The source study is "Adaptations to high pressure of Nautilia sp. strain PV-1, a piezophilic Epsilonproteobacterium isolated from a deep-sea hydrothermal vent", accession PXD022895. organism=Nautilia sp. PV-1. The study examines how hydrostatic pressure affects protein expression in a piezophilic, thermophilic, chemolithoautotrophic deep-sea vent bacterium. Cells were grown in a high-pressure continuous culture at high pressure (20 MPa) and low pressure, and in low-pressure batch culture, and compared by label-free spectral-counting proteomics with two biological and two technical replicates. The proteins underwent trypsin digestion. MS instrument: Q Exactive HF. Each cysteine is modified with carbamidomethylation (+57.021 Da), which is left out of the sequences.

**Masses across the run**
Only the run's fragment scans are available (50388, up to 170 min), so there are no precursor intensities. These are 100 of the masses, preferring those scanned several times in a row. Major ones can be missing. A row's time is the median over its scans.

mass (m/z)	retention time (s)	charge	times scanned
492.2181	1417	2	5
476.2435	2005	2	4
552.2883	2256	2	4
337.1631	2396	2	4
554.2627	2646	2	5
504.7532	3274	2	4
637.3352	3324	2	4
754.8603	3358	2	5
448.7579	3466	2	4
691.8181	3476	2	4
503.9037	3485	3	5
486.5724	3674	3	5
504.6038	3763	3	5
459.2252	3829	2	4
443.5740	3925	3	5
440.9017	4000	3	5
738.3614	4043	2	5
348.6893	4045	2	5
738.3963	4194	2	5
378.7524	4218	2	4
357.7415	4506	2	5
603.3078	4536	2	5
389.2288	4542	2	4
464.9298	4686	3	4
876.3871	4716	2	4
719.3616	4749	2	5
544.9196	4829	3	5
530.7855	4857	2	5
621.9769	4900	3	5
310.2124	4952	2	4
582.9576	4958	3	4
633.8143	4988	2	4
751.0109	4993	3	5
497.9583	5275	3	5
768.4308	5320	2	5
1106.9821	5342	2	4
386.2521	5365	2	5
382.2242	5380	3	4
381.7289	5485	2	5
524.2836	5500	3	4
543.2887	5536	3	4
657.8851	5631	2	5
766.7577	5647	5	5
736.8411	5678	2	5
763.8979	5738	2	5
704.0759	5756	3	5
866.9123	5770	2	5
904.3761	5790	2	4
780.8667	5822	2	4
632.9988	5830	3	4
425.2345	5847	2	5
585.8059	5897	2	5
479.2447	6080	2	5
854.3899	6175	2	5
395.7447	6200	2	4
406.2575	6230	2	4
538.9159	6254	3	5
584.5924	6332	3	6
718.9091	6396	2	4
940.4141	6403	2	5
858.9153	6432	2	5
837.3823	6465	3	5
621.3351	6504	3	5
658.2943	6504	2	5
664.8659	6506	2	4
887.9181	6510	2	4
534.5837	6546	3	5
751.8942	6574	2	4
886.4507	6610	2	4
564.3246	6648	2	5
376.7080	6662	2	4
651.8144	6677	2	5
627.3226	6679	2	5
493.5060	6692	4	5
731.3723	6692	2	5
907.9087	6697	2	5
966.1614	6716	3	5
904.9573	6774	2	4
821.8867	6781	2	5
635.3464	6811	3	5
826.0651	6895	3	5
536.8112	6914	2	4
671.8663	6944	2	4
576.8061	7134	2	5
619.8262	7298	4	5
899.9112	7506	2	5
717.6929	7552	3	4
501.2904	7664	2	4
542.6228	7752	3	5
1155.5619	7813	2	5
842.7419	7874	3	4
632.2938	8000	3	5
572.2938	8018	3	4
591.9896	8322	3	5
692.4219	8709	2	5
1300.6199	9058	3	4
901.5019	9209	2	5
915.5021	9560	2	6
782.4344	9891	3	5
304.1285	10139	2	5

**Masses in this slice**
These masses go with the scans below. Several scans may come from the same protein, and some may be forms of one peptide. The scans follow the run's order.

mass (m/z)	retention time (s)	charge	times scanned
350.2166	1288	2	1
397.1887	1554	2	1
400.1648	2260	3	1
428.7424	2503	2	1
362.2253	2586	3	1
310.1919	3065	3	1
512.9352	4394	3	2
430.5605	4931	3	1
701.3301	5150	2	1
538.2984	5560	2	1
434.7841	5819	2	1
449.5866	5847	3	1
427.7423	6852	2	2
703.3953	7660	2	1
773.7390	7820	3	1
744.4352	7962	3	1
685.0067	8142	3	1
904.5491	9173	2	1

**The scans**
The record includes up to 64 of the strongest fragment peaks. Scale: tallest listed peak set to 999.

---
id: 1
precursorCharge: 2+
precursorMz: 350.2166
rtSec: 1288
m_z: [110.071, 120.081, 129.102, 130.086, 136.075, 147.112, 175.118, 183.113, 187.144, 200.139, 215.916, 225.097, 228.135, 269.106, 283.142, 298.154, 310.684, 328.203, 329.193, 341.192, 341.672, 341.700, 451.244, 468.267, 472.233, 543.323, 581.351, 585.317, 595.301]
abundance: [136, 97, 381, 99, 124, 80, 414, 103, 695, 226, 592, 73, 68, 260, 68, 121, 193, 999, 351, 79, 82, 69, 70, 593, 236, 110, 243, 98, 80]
Candidates: unidentified

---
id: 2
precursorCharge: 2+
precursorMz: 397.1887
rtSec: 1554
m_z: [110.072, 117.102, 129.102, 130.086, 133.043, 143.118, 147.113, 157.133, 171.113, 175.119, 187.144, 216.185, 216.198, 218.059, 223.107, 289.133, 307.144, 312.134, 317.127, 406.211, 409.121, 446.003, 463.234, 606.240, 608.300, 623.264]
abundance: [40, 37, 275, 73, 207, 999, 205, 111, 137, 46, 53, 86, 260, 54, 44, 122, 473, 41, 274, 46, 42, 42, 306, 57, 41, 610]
Candidates:
  AVCGVCK 99%
Interpreted peaks: a2 (143.118), y5 (623.264), y2 (307.144), y4 (463.234), y1-18 (129.102), VCG internal (317.127), imm. C(cam) (133.043), y1 (147.113), b2 (171.113), y2-18 (289.133), y1-17 (130.086), y5-17 (606.240), CG internal (218.059), y3 (406.211), y5^2 (312.134)

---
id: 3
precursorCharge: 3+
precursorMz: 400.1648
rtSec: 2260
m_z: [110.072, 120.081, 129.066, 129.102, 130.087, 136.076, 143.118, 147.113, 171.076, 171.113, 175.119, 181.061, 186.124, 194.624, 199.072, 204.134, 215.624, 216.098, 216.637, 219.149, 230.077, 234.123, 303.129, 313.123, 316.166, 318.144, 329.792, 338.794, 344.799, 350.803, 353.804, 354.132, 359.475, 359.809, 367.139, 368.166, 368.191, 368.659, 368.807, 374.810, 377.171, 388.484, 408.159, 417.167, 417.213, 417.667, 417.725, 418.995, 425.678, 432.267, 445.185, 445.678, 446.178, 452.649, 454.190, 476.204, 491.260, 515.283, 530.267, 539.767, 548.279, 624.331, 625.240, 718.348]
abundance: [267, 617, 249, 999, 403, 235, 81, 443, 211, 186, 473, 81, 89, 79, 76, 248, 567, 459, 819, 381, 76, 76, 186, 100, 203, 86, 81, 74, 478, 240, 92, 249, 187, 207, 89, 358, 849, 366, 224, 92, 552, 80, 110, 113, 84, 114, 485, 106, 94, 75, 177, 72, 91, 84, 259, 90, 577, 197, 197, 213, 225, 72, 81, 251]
Candidates: no reliable match

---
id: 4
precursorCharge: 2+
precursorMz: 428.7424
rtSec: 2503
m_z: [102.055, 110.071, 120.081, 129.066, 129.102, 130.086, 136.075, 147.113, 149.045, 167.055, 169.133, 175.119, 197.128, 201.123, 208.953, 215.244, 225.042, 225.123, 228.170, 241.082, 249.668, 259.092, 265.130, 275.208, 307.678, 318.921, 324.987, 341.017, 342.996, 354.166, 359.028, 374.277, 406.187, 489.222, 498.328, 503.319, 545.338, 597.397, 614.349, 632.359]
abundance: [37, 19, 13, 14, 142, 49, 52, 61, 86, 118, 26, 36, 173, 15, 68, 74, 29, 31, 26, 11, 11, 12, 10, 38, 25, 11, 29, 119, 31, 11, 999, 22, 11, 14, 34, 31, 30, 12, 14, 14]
Candidates:
  [-17.0265]-QIEEVKK 99%
Interpreted peaks: a2 (197.128), y1-18 (129.102), y1 (147.113), y1-17 (130.086), y2 (275.208), imm. E (102.055), y4 (503.319), b2 (225.123), y5-18^2 (307.678), y3 (374.277), y5-18 (614.349), y5 (632.359), b3 (354.166)

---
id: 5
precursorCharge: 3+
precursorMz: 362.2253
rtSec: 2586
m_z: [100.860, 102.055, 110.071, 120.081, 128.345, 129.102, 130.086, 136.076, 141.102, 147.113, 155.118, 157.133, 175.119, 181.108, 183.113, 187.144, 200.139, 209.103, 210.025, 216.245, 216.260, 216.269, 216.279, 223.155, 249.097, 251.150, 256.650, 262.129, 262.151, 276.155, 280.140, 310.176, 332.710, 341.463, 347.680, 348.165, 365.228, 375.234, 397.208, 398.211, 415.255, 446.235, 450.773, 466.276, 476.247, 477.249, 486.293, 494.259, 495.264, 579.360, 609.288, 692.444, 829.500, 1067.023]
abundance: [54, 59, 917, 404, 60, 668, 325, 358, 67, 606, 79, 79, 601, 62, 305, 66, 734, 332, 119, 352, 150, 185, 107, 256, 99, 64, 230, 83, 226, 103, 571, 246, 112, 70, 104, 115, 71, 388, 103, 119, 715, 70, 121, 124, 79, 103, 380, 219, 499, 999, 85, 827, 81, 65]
Candidates:
  IAAHIIYKR 99%
Interpreted peaks: y4 (579.360), imm. H (110.071), y5 (692.444), y6^2 (415.255), y1 (175.119), AAH internal (280.140), y8^2 (486.293), imm. Y (136.076), y3 (466.276), y7^2 (450.773), y6 (829.500), a2 (157.133)

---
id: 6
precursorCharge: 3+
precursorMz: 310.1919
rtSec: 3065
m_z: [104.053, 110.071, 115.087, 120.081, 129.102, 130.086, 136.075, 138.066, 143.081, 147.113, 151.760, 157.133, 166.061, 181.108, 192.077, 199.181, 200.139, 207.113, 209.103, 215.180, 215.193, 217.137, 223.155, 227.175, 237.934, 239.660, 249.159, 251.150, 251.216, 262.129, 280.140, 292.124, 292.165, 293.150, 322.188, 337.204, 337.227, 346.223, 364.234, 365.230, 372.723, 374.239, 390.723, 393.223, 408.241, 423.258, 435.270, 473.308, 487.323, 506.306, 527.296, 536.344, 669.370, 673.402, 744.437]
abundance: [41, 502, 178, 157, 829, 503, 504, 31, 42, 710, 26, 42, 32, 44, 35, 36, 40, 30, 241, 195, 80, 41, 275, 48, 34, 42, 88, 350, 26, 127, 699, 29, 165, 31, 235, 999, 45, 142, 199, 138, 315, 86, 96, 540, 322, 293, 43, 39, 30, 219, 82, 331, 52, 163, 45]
Against scan 5, this peptide measures about 156.10 Da lighter. Moved by the same mass, divided by the ion's charge: that scan's y4 to 423.258 (y3 here), y5 to 536.344 (y4 here), y6 to 673.402 (y5 here), y6^2 to 337.204 (y5^2 here), y7^2 to 372.723 (y6^2 here).
Candidates:
  IAAHIIYK 99%
Interpreted peaks: y5^2 (337.204), y1-18 (129.102), y1 (147.113), AAH internal (280.140), b4 (393.223), imm. Y (136.075), y1-17 (130.086), imm. H (110.071), HI internal (251.150), y4 (536.344), y7^2 (408.241), y6^2 (372.723), y3 (423.258), HI-28 internal (223.155), AH internal (209.103), AHI internal (322.188), b5 (506.306), HII internal (364.234), AA-28 internal (115.087), y2-18 (292.165), y5 (673.402), a4 (365.230), HIIY internal (527.296), II internal (227.175), y6 (744.437), AH-28 internal (181.108), AHII internal (435.270), AA internal (143.081), a2 (157.133), II-28 internal (199.181), y2-17 (293.150)

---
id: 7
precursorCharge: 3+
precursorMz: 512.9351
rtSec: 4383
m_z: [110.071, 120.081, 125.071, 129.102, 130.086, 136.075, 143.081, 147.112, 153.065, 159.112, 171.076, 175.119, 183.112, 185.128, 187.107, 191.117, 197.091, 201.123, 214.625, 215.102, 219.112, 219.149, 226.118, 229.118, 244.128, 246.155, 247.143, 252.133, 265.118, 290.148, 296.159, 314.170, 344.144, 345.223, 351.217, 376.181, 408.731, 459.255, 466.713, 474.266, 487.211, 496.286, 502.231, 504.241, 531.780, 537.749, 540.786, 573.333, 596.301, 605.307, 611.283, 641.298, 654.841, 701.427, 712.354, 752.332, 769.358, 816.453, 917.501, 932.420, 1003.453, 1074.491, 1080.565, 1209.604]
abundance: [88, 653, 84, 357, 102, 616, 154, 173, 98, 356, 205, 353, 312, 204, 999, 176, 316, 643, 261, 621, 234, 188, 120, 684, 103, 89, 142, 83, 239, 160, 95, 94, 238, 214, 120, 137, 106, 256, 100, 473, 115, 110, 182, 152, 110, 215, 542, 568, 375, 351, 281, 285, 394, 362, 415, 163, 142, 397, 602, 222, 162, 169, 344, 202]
Candidates:
  LDVEYTDKVEVAR 99%
Interpreted peaks: DV-28 internal (187.107), b2 (229.118), a2 (201.123), DV internal (215.102), imm. Y (136.075), y8 (917.501), y5 (573.333), y9^2 (540.786), y4 (474.266), y12^2 (712.354), y7 (816.453), y11^2 (654.841), y10-18^2 (596.301), y6 (701.427), y1 (175.119), y10^2 (605.307), y9 (1080.565), y8^2 (459.255), YT internal (265.118), DVE internal (344.144), y3 (345.223), y10 (1209.604), y6^2 (351.217), y9-18^2 (531.780), y7^2 (408.731), DK internal (244.128), y2 (246.155)

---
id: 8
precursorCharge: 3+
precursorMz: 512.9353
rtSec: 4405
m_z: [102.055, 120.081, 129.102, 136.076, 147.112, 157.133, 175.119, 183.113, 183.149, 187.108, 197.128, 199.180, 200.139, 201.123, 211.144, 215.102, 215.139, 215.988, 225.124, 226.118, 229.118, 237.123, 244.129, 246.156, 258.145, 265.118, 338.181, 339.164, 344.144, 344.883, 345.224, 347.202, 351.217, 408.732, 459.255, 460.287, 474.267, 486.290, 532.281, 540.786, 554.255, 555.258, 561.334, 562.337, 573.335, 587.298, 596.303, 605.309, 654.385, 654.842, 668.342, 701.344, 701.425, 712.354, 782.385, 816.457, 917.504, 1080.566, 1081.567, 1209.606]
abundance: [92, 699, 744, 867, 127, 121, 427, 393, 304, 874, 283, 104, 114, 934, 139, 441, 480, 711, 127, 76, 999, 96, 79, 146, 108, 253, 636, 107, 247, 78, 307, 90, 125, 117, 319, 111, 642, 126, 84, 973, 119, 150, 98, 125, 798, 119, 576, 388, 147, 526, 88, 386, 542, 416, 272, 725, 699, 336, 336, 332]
The same precursor as scan 7 and at about the same time. Shared peaks include scan 7's y8, y8^2, y9, y9^2, y10, y10^2, y11^2 and y12^2.
Candidates:
  LDVEYTDKVEVAR 99%
Interpreted peaks: b2 (229.118), y9^2 (540.786), a2 (201.123), DV-28 internal (187.108), imm. Y (136.076), y5 (573.335), y7 (816.457), y8 (917.504), y4 (474.267), y10-18^2 (596.303), y6 (701.425), y11^2 (654.842), DV internal (215.102), y1 (175.119), y12^2 (712.354), y10^2 (605.309), y9 (1080.566), y9+i (1081.567), y10 (1209.606), y8^2 (459.255), y3 (345.224), YT internal (265.118), DVE internal (344.144), y2 (246.156), y6^2 (351.217), y7^2 (408.732), YT-28 internal (237.123), imm. E (102.055), DK internal (244.129)

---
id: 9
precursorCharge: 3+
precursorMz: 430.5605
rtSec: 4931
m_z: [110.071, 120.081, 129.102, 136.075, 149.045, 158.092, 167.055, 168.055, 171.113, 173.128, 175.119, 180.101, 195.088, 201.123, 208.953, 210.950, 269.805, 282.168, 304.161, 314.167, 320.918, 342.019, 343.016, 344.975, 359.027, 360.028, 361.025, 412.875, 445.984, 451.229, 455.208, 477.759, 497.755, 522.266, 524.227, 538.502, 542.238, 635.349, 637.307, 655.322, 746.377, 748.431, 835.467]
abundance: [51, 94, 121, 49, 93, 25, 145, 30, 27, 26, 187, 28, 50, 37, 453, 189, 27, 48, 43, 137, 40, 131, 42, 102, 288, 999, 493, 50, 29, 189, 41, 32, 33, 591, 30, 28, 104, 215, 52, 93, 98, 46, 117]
Candidates:
  LM[+15.9949]GHSLIAFER 99%
Interpreted peaks: y4 (522.266), y5 (635.349), y3 (451.229), y1 (175.119), y7 (835.467), b5 (542.238), imm. F (120.081), b6 (655.322), b6-18 (637.307), imm. H (110.071), y6 (748.431), y2 (304.161), b4 (455.208), y8-18^2 (477.759), b5-18 (524.227), y1-17 (158.092)

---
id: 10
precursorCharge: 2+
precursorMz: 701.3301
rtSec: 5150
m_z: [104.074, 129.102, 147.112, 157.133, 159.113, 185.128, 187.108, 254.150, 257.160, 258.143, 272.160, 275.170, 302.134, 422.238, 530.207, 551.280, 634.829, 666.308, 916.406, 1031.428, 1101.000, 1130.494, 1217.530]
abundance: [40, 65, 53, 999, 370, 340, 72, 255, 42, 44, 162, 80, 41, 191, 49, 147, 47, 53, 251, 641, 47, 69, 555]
Candidates:
  AISVDSYDEFQK 99%
Interpreted peaks: a2 (157.133), y8 (1031.428), y10 (1217.530), SV-28 internal (159.113), b2 (185.128), b3-18 (254.150), y7 (916.406), y3 (422.238), b3 (272.160), y4 (551.280), y2 (275.170), SV internal (187.108), y9 (1130.494), y1-18 (129.102), y5 (666.308), y1 (147.112), y2-17 (258.143), y2-18 (257.160), SVD internal (302.134)

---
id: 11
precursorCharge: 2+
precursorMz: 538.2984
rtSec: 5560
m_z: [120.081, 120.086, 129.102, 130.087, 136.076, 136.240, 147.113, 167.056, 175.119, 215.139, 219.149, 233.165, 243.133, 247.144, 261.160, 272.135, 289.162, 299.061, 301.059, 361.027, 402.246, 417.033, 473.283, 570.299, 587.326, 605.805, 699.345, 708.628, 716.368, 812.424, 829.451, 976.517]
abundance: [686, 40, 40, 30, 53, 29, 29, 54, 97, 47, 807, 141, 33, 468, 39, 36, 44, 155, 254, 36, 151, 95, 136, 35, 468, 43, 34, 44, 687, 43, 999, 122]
Candidates:
  VFLENALNR 99%
Interpreted peaks: y7 (829.451), a2 (219.149), y6 (716.368), imm. F (120.081), b2 (247.144), y5 (587.326), y3 (402.246), FL-28 internal (233.165), y4 (473.283), y8 (976.517), y1 (175.119), LE-28 internal (215.139), y2 (289.162), y7-17 (812.424), FL internal (261.160), y2-17 (272.135), y5-17 (570.299), y6-17 (699.345), LE internal (243.133)

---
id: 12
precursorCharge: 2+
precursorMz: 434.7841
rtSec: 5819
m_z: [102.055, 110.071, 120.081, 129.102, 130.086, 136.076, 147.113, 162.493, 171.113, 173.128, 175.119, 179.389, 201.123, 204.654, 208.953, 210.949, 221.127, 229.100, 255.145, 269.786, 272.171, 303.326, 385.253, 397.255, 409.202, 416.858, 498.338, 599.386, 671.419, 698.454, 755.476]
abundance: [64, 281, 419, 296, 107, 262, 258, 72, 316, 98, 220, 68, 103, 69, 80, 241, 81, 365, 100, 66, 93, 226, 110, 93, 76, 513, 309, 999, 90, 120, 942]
Candidates:
  IGVTLLPR 99%
Interpreted peaks: y5 (599.386), y7 (755.476), b2 (171.113), y4 (498.338), y1 (175.119), y6 (698.454), y3 (385.253), VT internal (201.123), y2-17 (255.145), VT-28 internal (173.128), y2 (272.171)

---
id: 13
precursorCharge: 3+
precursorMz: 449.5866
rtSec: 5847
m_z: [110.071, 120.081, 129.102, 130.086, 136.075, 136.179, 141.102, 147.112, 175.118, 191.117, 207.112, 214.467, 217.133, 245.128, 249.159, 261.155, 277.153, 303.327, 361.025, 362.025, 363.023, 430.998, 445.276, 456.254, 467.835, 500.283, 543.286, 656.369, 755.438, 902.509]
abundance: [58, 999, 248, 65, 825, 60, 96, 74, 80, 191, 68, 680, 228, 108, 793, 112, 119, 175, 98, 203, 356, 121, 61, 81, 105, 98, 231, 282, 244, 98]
Candidates:
  YIAPFVISHATK 99%
Interpreted peaks: imm. F (120.081), imm. Y (136.075), a2 (249.159), y6 (656.369), y1-18 (129.102), y7 (755.438), y5 (543.286), PF-28 internal (217.133), b2 (277.153), PF internal (245.128), y9^2 (500.283), y8 (902.509), y4 (456.254), y1 (147.112), y1-17 (130.086), imm. H (110.071)

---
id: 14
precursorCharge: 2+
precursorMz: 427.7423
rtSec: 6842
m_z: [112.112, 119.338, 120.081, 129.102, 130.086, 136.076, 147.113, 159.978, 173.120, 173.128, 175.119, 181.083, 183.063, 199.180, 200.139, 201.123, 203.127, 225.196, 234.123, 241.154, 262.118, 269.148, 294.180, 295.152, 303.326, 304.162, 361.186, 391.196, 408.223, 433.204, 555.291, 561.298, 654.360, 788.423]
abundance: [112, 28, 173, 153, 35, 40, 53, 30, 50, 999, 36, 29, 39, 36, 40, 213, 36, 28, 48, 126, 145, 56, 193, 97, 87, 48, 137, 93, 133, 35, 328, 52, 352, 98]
Candidates:
  SLVFNFK 99%
Interpreted peaks: a2 (173.128), y5 (654.360), y4 (555.291), b2 (201.123), y2 (294.180), imm. F (120.081), y1-18 (129.102), FN internal (262.118), VFN internal (361.186), y3 (408.223), y3-17 (391.196), y1 (147.113), b5 (561.298), FN-28 internal (234.123), y1-17 (130.086)

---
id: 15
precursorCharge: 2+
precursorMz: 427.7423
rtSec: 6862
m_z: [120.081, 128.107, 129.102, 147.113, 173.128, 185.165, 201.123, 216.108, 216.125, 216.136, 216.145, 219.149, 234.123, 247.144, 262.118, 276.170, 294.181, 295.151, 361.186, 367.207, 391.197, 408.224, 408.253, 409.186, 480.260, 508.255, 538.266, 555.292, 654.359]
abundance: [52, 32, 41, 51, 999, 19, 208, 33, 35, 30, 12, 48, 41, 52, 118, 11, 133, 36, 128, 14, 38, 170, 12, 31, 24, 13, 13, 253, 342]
The same precursor as scan 14 and at about the same time. Recurring here: scan 14's b2, y1, y2, y3, y4 and y5.
Candidates:
  SLVFNFK 99%
Interpreted peaks: a2 (173.128), y5 (654.359), y4 (555.292), b2 (201.123), y3 (408.224), y2 (294.181), VFN internal (361.186), FN internal (262.118), imm. F (120.081), VF internal (247.144), y1 (147.113), VF-28 internal (219.149), y1-18 (129.102), FN-28 internal (234.123), y3-17 (391.197), FNF internal (409.186), VFNF internal (508.255), y4-17 (538.266), y2-18 (276.170)

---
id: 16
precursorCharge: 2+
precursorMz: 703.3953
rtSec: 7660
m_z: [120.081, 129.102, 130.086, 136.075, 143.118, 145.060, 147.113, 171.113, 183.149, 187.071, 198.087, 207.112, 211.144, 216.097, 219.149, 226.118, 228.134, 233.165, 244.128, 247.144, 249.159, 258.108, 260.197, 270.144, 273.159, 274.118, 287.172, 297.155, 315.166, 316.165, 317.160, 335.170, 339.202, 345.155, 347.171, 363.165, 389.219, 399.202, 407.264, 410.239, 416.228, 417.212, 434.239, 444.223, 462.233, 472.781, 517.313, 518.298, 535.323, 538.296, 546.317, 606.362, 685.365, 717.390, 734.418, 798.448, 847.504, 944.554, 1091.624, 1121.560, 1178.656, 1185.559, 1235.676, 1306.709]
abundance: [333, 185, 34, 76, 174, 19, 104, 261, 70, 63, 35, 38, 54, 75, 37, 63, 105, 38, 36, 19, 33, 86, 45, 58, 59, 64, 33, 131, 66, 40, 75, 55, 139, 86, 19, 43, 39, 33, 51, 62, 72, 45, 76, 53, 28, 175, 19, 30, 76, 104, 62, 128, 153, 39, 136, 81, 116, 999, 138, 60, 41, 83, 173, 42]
Candidates:
  VAGSFPLQAQFIK 99%
Interpreted peaks: y8 (944.554), imm. F (120.081), b2 (171.113), y1-18 (129.102), y8^2 (472.781), a2 (143.118), y11 (1235.676), PLQAQF internal (685.365), PLQ internal (339.202), y9 (1091.624), y6 (734.418), b4-18 (297.155), y5 (606.362), y7 (847.504), b3 (228.134), y1 (147.113), PLQAQ internal (538.296), y4 (535.323), a5 (434.239), AGS internal (216.097), PL-28 internal (183.149), b4 (315.166), y9^2 (546.317), PLQA internal (410.239), PL internal (211.144), b5-18 (444.223), y3 (407.264), y2 (260.197), AGSF internal (363.165), y12 (1306.709), y10 (1178.656), y6-17 (717.390), QFI internal (389.219), AGS-18 internal (198.087), y1-17 (130.086), a4 (287.172), y4-17 (518.298), b5 (462.233), y4-18 (517.313), GS internal (145.060), AQF internal (347.171)

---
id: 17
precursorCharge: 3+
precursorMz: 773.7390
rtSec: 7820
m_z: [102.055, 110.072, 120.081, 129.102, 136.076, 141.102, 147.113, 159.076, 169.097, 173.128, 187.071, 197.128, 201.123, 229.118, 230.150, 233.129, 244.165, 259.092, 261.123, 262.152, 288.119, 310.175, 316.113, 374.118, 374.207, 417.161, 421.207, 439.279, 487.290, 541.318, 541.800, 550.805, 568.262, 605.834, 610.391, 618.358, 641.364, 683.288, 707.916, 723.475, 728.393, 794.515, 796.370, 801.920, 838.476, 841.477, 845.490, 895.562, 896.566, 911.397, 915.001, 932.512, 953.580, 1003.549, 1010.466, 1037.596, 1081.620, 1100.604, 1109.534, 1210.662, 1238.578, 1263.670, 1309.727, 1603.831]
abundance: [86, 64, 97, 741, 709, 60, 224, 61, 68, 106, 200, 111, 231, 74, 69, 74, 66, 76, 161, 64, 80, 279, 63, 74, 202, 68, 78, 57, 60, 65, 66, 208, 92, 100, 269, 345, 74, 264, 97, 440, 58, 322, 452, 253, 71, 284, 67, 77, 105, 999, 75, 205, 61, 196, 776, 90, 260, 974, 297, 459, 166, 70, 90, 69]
Candidates:
  KPVVSVLATGEEVVDLDEEYK 99%
Interpreted peaks: y7 (911.397), y8 (1010.466), y1-18 (129.102), imm. Y (136.076), b12 (1210.662), y6 (796.370), b7 (723.475), b8 (794.515), y9 (1109.534), y2 (310.175), b6 (610.391), y5 (683.288), b11 (1081.620), EV-28 internal (201.123), y1 (147.113), GE internal (187.071), y10 (1238.578), PV internal (197.128), b12^2 (605.834), y4 (568.262), b13 (1309.727), imm. E (102.055), TGE internal (288.119), y3-18 (421.207), b9 (895.562), EE internal (259.092), EV internal (229.118), DEE internal (374.118), TGEE internal (417.161), b11^2 (541.318), GEE internal (316.113), TG internal (159.076), b9-18^2 (439.279)

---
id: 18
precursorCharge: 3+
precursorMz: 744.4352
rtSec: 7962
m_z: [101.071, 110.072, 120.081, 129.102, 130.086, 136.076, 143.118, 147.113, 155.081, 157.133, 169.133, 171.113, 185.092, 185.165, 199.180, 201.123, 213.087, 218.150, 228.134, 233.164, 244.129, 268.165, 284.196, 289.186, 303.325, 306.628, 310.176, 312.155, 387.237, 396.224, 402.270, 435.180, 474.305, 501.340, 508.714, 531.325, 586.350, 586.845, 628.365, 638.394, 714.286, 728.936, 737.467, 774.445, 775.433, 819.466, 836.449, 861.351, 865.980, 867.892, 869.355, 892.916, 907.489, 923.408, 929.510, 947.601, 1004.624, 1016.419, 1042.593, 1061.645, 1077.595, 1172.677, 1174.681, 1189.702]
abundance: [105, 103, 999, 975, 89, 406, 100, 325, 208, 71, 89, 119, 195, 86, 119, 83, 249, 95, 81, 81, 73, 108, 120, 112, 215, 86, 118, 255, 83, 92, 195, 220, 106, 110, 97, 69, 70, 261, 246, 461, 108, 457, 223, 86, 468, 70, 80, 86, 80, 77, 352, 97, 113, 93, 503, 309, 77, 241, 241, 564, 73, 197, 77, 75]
Candidates: unidentified

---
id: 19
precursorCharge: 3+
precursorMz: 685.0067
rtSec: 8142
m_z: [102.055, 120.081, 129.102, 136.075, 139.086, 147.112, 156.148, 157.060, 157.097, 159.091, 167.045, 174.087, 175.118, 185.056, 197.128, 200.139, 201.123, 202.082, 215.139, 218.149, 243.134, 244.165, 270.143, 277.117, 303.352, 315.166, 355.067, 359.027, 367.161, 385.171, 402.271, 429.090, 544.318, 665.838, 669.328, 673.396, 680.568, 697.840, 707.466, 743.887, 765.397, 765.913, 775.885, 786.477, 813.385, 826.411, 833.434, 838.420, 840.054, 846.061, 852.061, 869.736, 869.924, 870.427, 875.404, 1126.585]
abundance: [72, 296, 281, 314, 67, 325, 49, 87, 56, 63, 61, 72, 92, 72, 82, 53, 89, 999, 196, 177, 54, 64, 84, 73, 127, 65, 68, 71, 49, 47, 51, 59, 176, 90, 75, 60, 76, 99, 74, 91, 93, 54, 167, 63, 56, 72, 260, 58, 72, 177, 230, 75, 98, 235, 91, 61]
Candidates:
  SNISTGVGFFDHM[+15.9949]LEALAK 99%
Interpreted peaks: b2 (202.082), y1 (147.112), imm. F (120.081), y1-18 (129.102), y2 (218.149), y14^2 (775.885), y12^2 (697.840), y16^2 (869.924), y14-64^2 (743.887), y12-64^2 (665.838), y2-17 (201.123), y11^2 (669.328), imm. E (102.055), b2-17 (185.056), a2 (174.087), y15^2 (826.411), b3 (315.166), y10-64 (1126.585), y2-18 (200.139), y4 (402.271), b4-17 (385.171)

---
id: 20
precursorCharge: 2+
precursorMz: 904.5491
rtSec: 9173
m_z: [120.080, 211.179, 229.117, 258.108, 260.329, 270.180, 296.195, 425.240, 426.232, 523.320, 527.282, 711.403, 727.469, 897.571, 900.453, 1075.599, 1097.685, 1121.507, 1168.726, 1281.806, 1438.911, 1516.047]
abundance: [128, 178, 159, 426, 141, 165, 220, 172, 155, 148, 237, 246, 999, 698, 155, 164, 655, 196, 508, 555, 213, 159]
Candidates:
  AGEIGVLASLGIPVVSVVK 90%
Interpreted peaks: y7 (727.469), y9 (897.571), y11 (1097.685), y13 (1281.806), y12 (1168.726), b3 (258.108), b8 (711.403), b6 (527.282), PVV internal (296.195), IGV internal (270.180)

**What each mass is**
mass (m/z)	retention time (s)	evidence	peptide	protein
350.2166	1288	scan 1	unlabelled	-
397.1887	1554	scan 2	AVCGVCK	Thioredoxin (B9LA79)
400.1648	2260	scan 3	unlabelled	-
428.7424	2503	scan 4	[-17.0265]-QIEEVKK	Sodium/hydrogen exchanger family protein (B9L6I6)
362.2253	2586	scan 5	IAAHIIYKR	hisB
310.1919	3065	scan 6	IAAHIIYK	hisB
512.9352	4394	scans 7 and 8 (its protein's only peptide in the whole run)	LDVEYTDKVEVAR	Oligosaccharyl transferase, STT3 subunit (B9L6P4) (rests on one peptide)
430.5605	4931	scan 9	LM[+15.9949]GHSLIAFER	Magnesium transporter (B9L8Y1)
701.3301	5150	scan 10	AISVDSYDEFQK	Thioredoxin (B9LA79)
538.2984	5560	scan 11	VFLENALNR	Molybdopterin molybdenumtransferase (B9L7D3)
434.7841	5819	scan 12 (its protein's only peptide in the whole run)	IGVTLLPR	FAD dependent oxidoreductase (B9L7M4) (rests on one peptide)
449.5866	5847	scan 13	YIAPFVISHATK	Sodium/hydrogen exchanger family protein (B9L6I6)
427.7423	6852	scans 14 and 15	SLVFNFK	hisB
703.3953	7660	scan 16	VAGSFPLQAQFIK	Thioredoxin (B9LA79)
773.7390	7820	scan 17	KPVVSVLATGEEVVDLDEEYK	Molybdopterin molybdenumtransferase (B9L7D3)
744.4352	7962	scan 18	unlabelled	-
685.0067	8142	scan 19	SNISTGVGFFDHM[+15.9949]LEALAK	hisB
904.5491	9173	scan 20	AGEIGVLASLGIPVVSVVK	Molybdopterin molybdenumtransferase (B9L7D3)

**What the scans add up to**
- Scans 2, 10 and 16: 3 peptides of Thioredoxin (NAMH_1141, B9LA79, Nautilia profundicola). These scans cover residues 26-32, 40-51 and 82-94 of its 146 residues.
- Scans 4 and 13: 2 peptides of Sodium/hydrogen exchanger family protein (NAMH_1587, B9L6I6, Nautilia profundicola). These scans cover residues 197-208 and 431-437 of its 536 residues.
- Scans 5, 6, 14, 15 and 19: 4 peptides of Imidazoleglycerol-phosphate dehydratase (hisB, B9LAD4, Nautilia profundicola). These scans cover residues 25-43 and 137-152 of its 189 residues.
- Scans 11, 17 and 20: 3 peptides of Molybdopterin molybdenumtransferase (NAMH_0104, B9L7D3, Nautilia profundicola). These scans cover residues 26-34 and 152-191 of its 395 residues.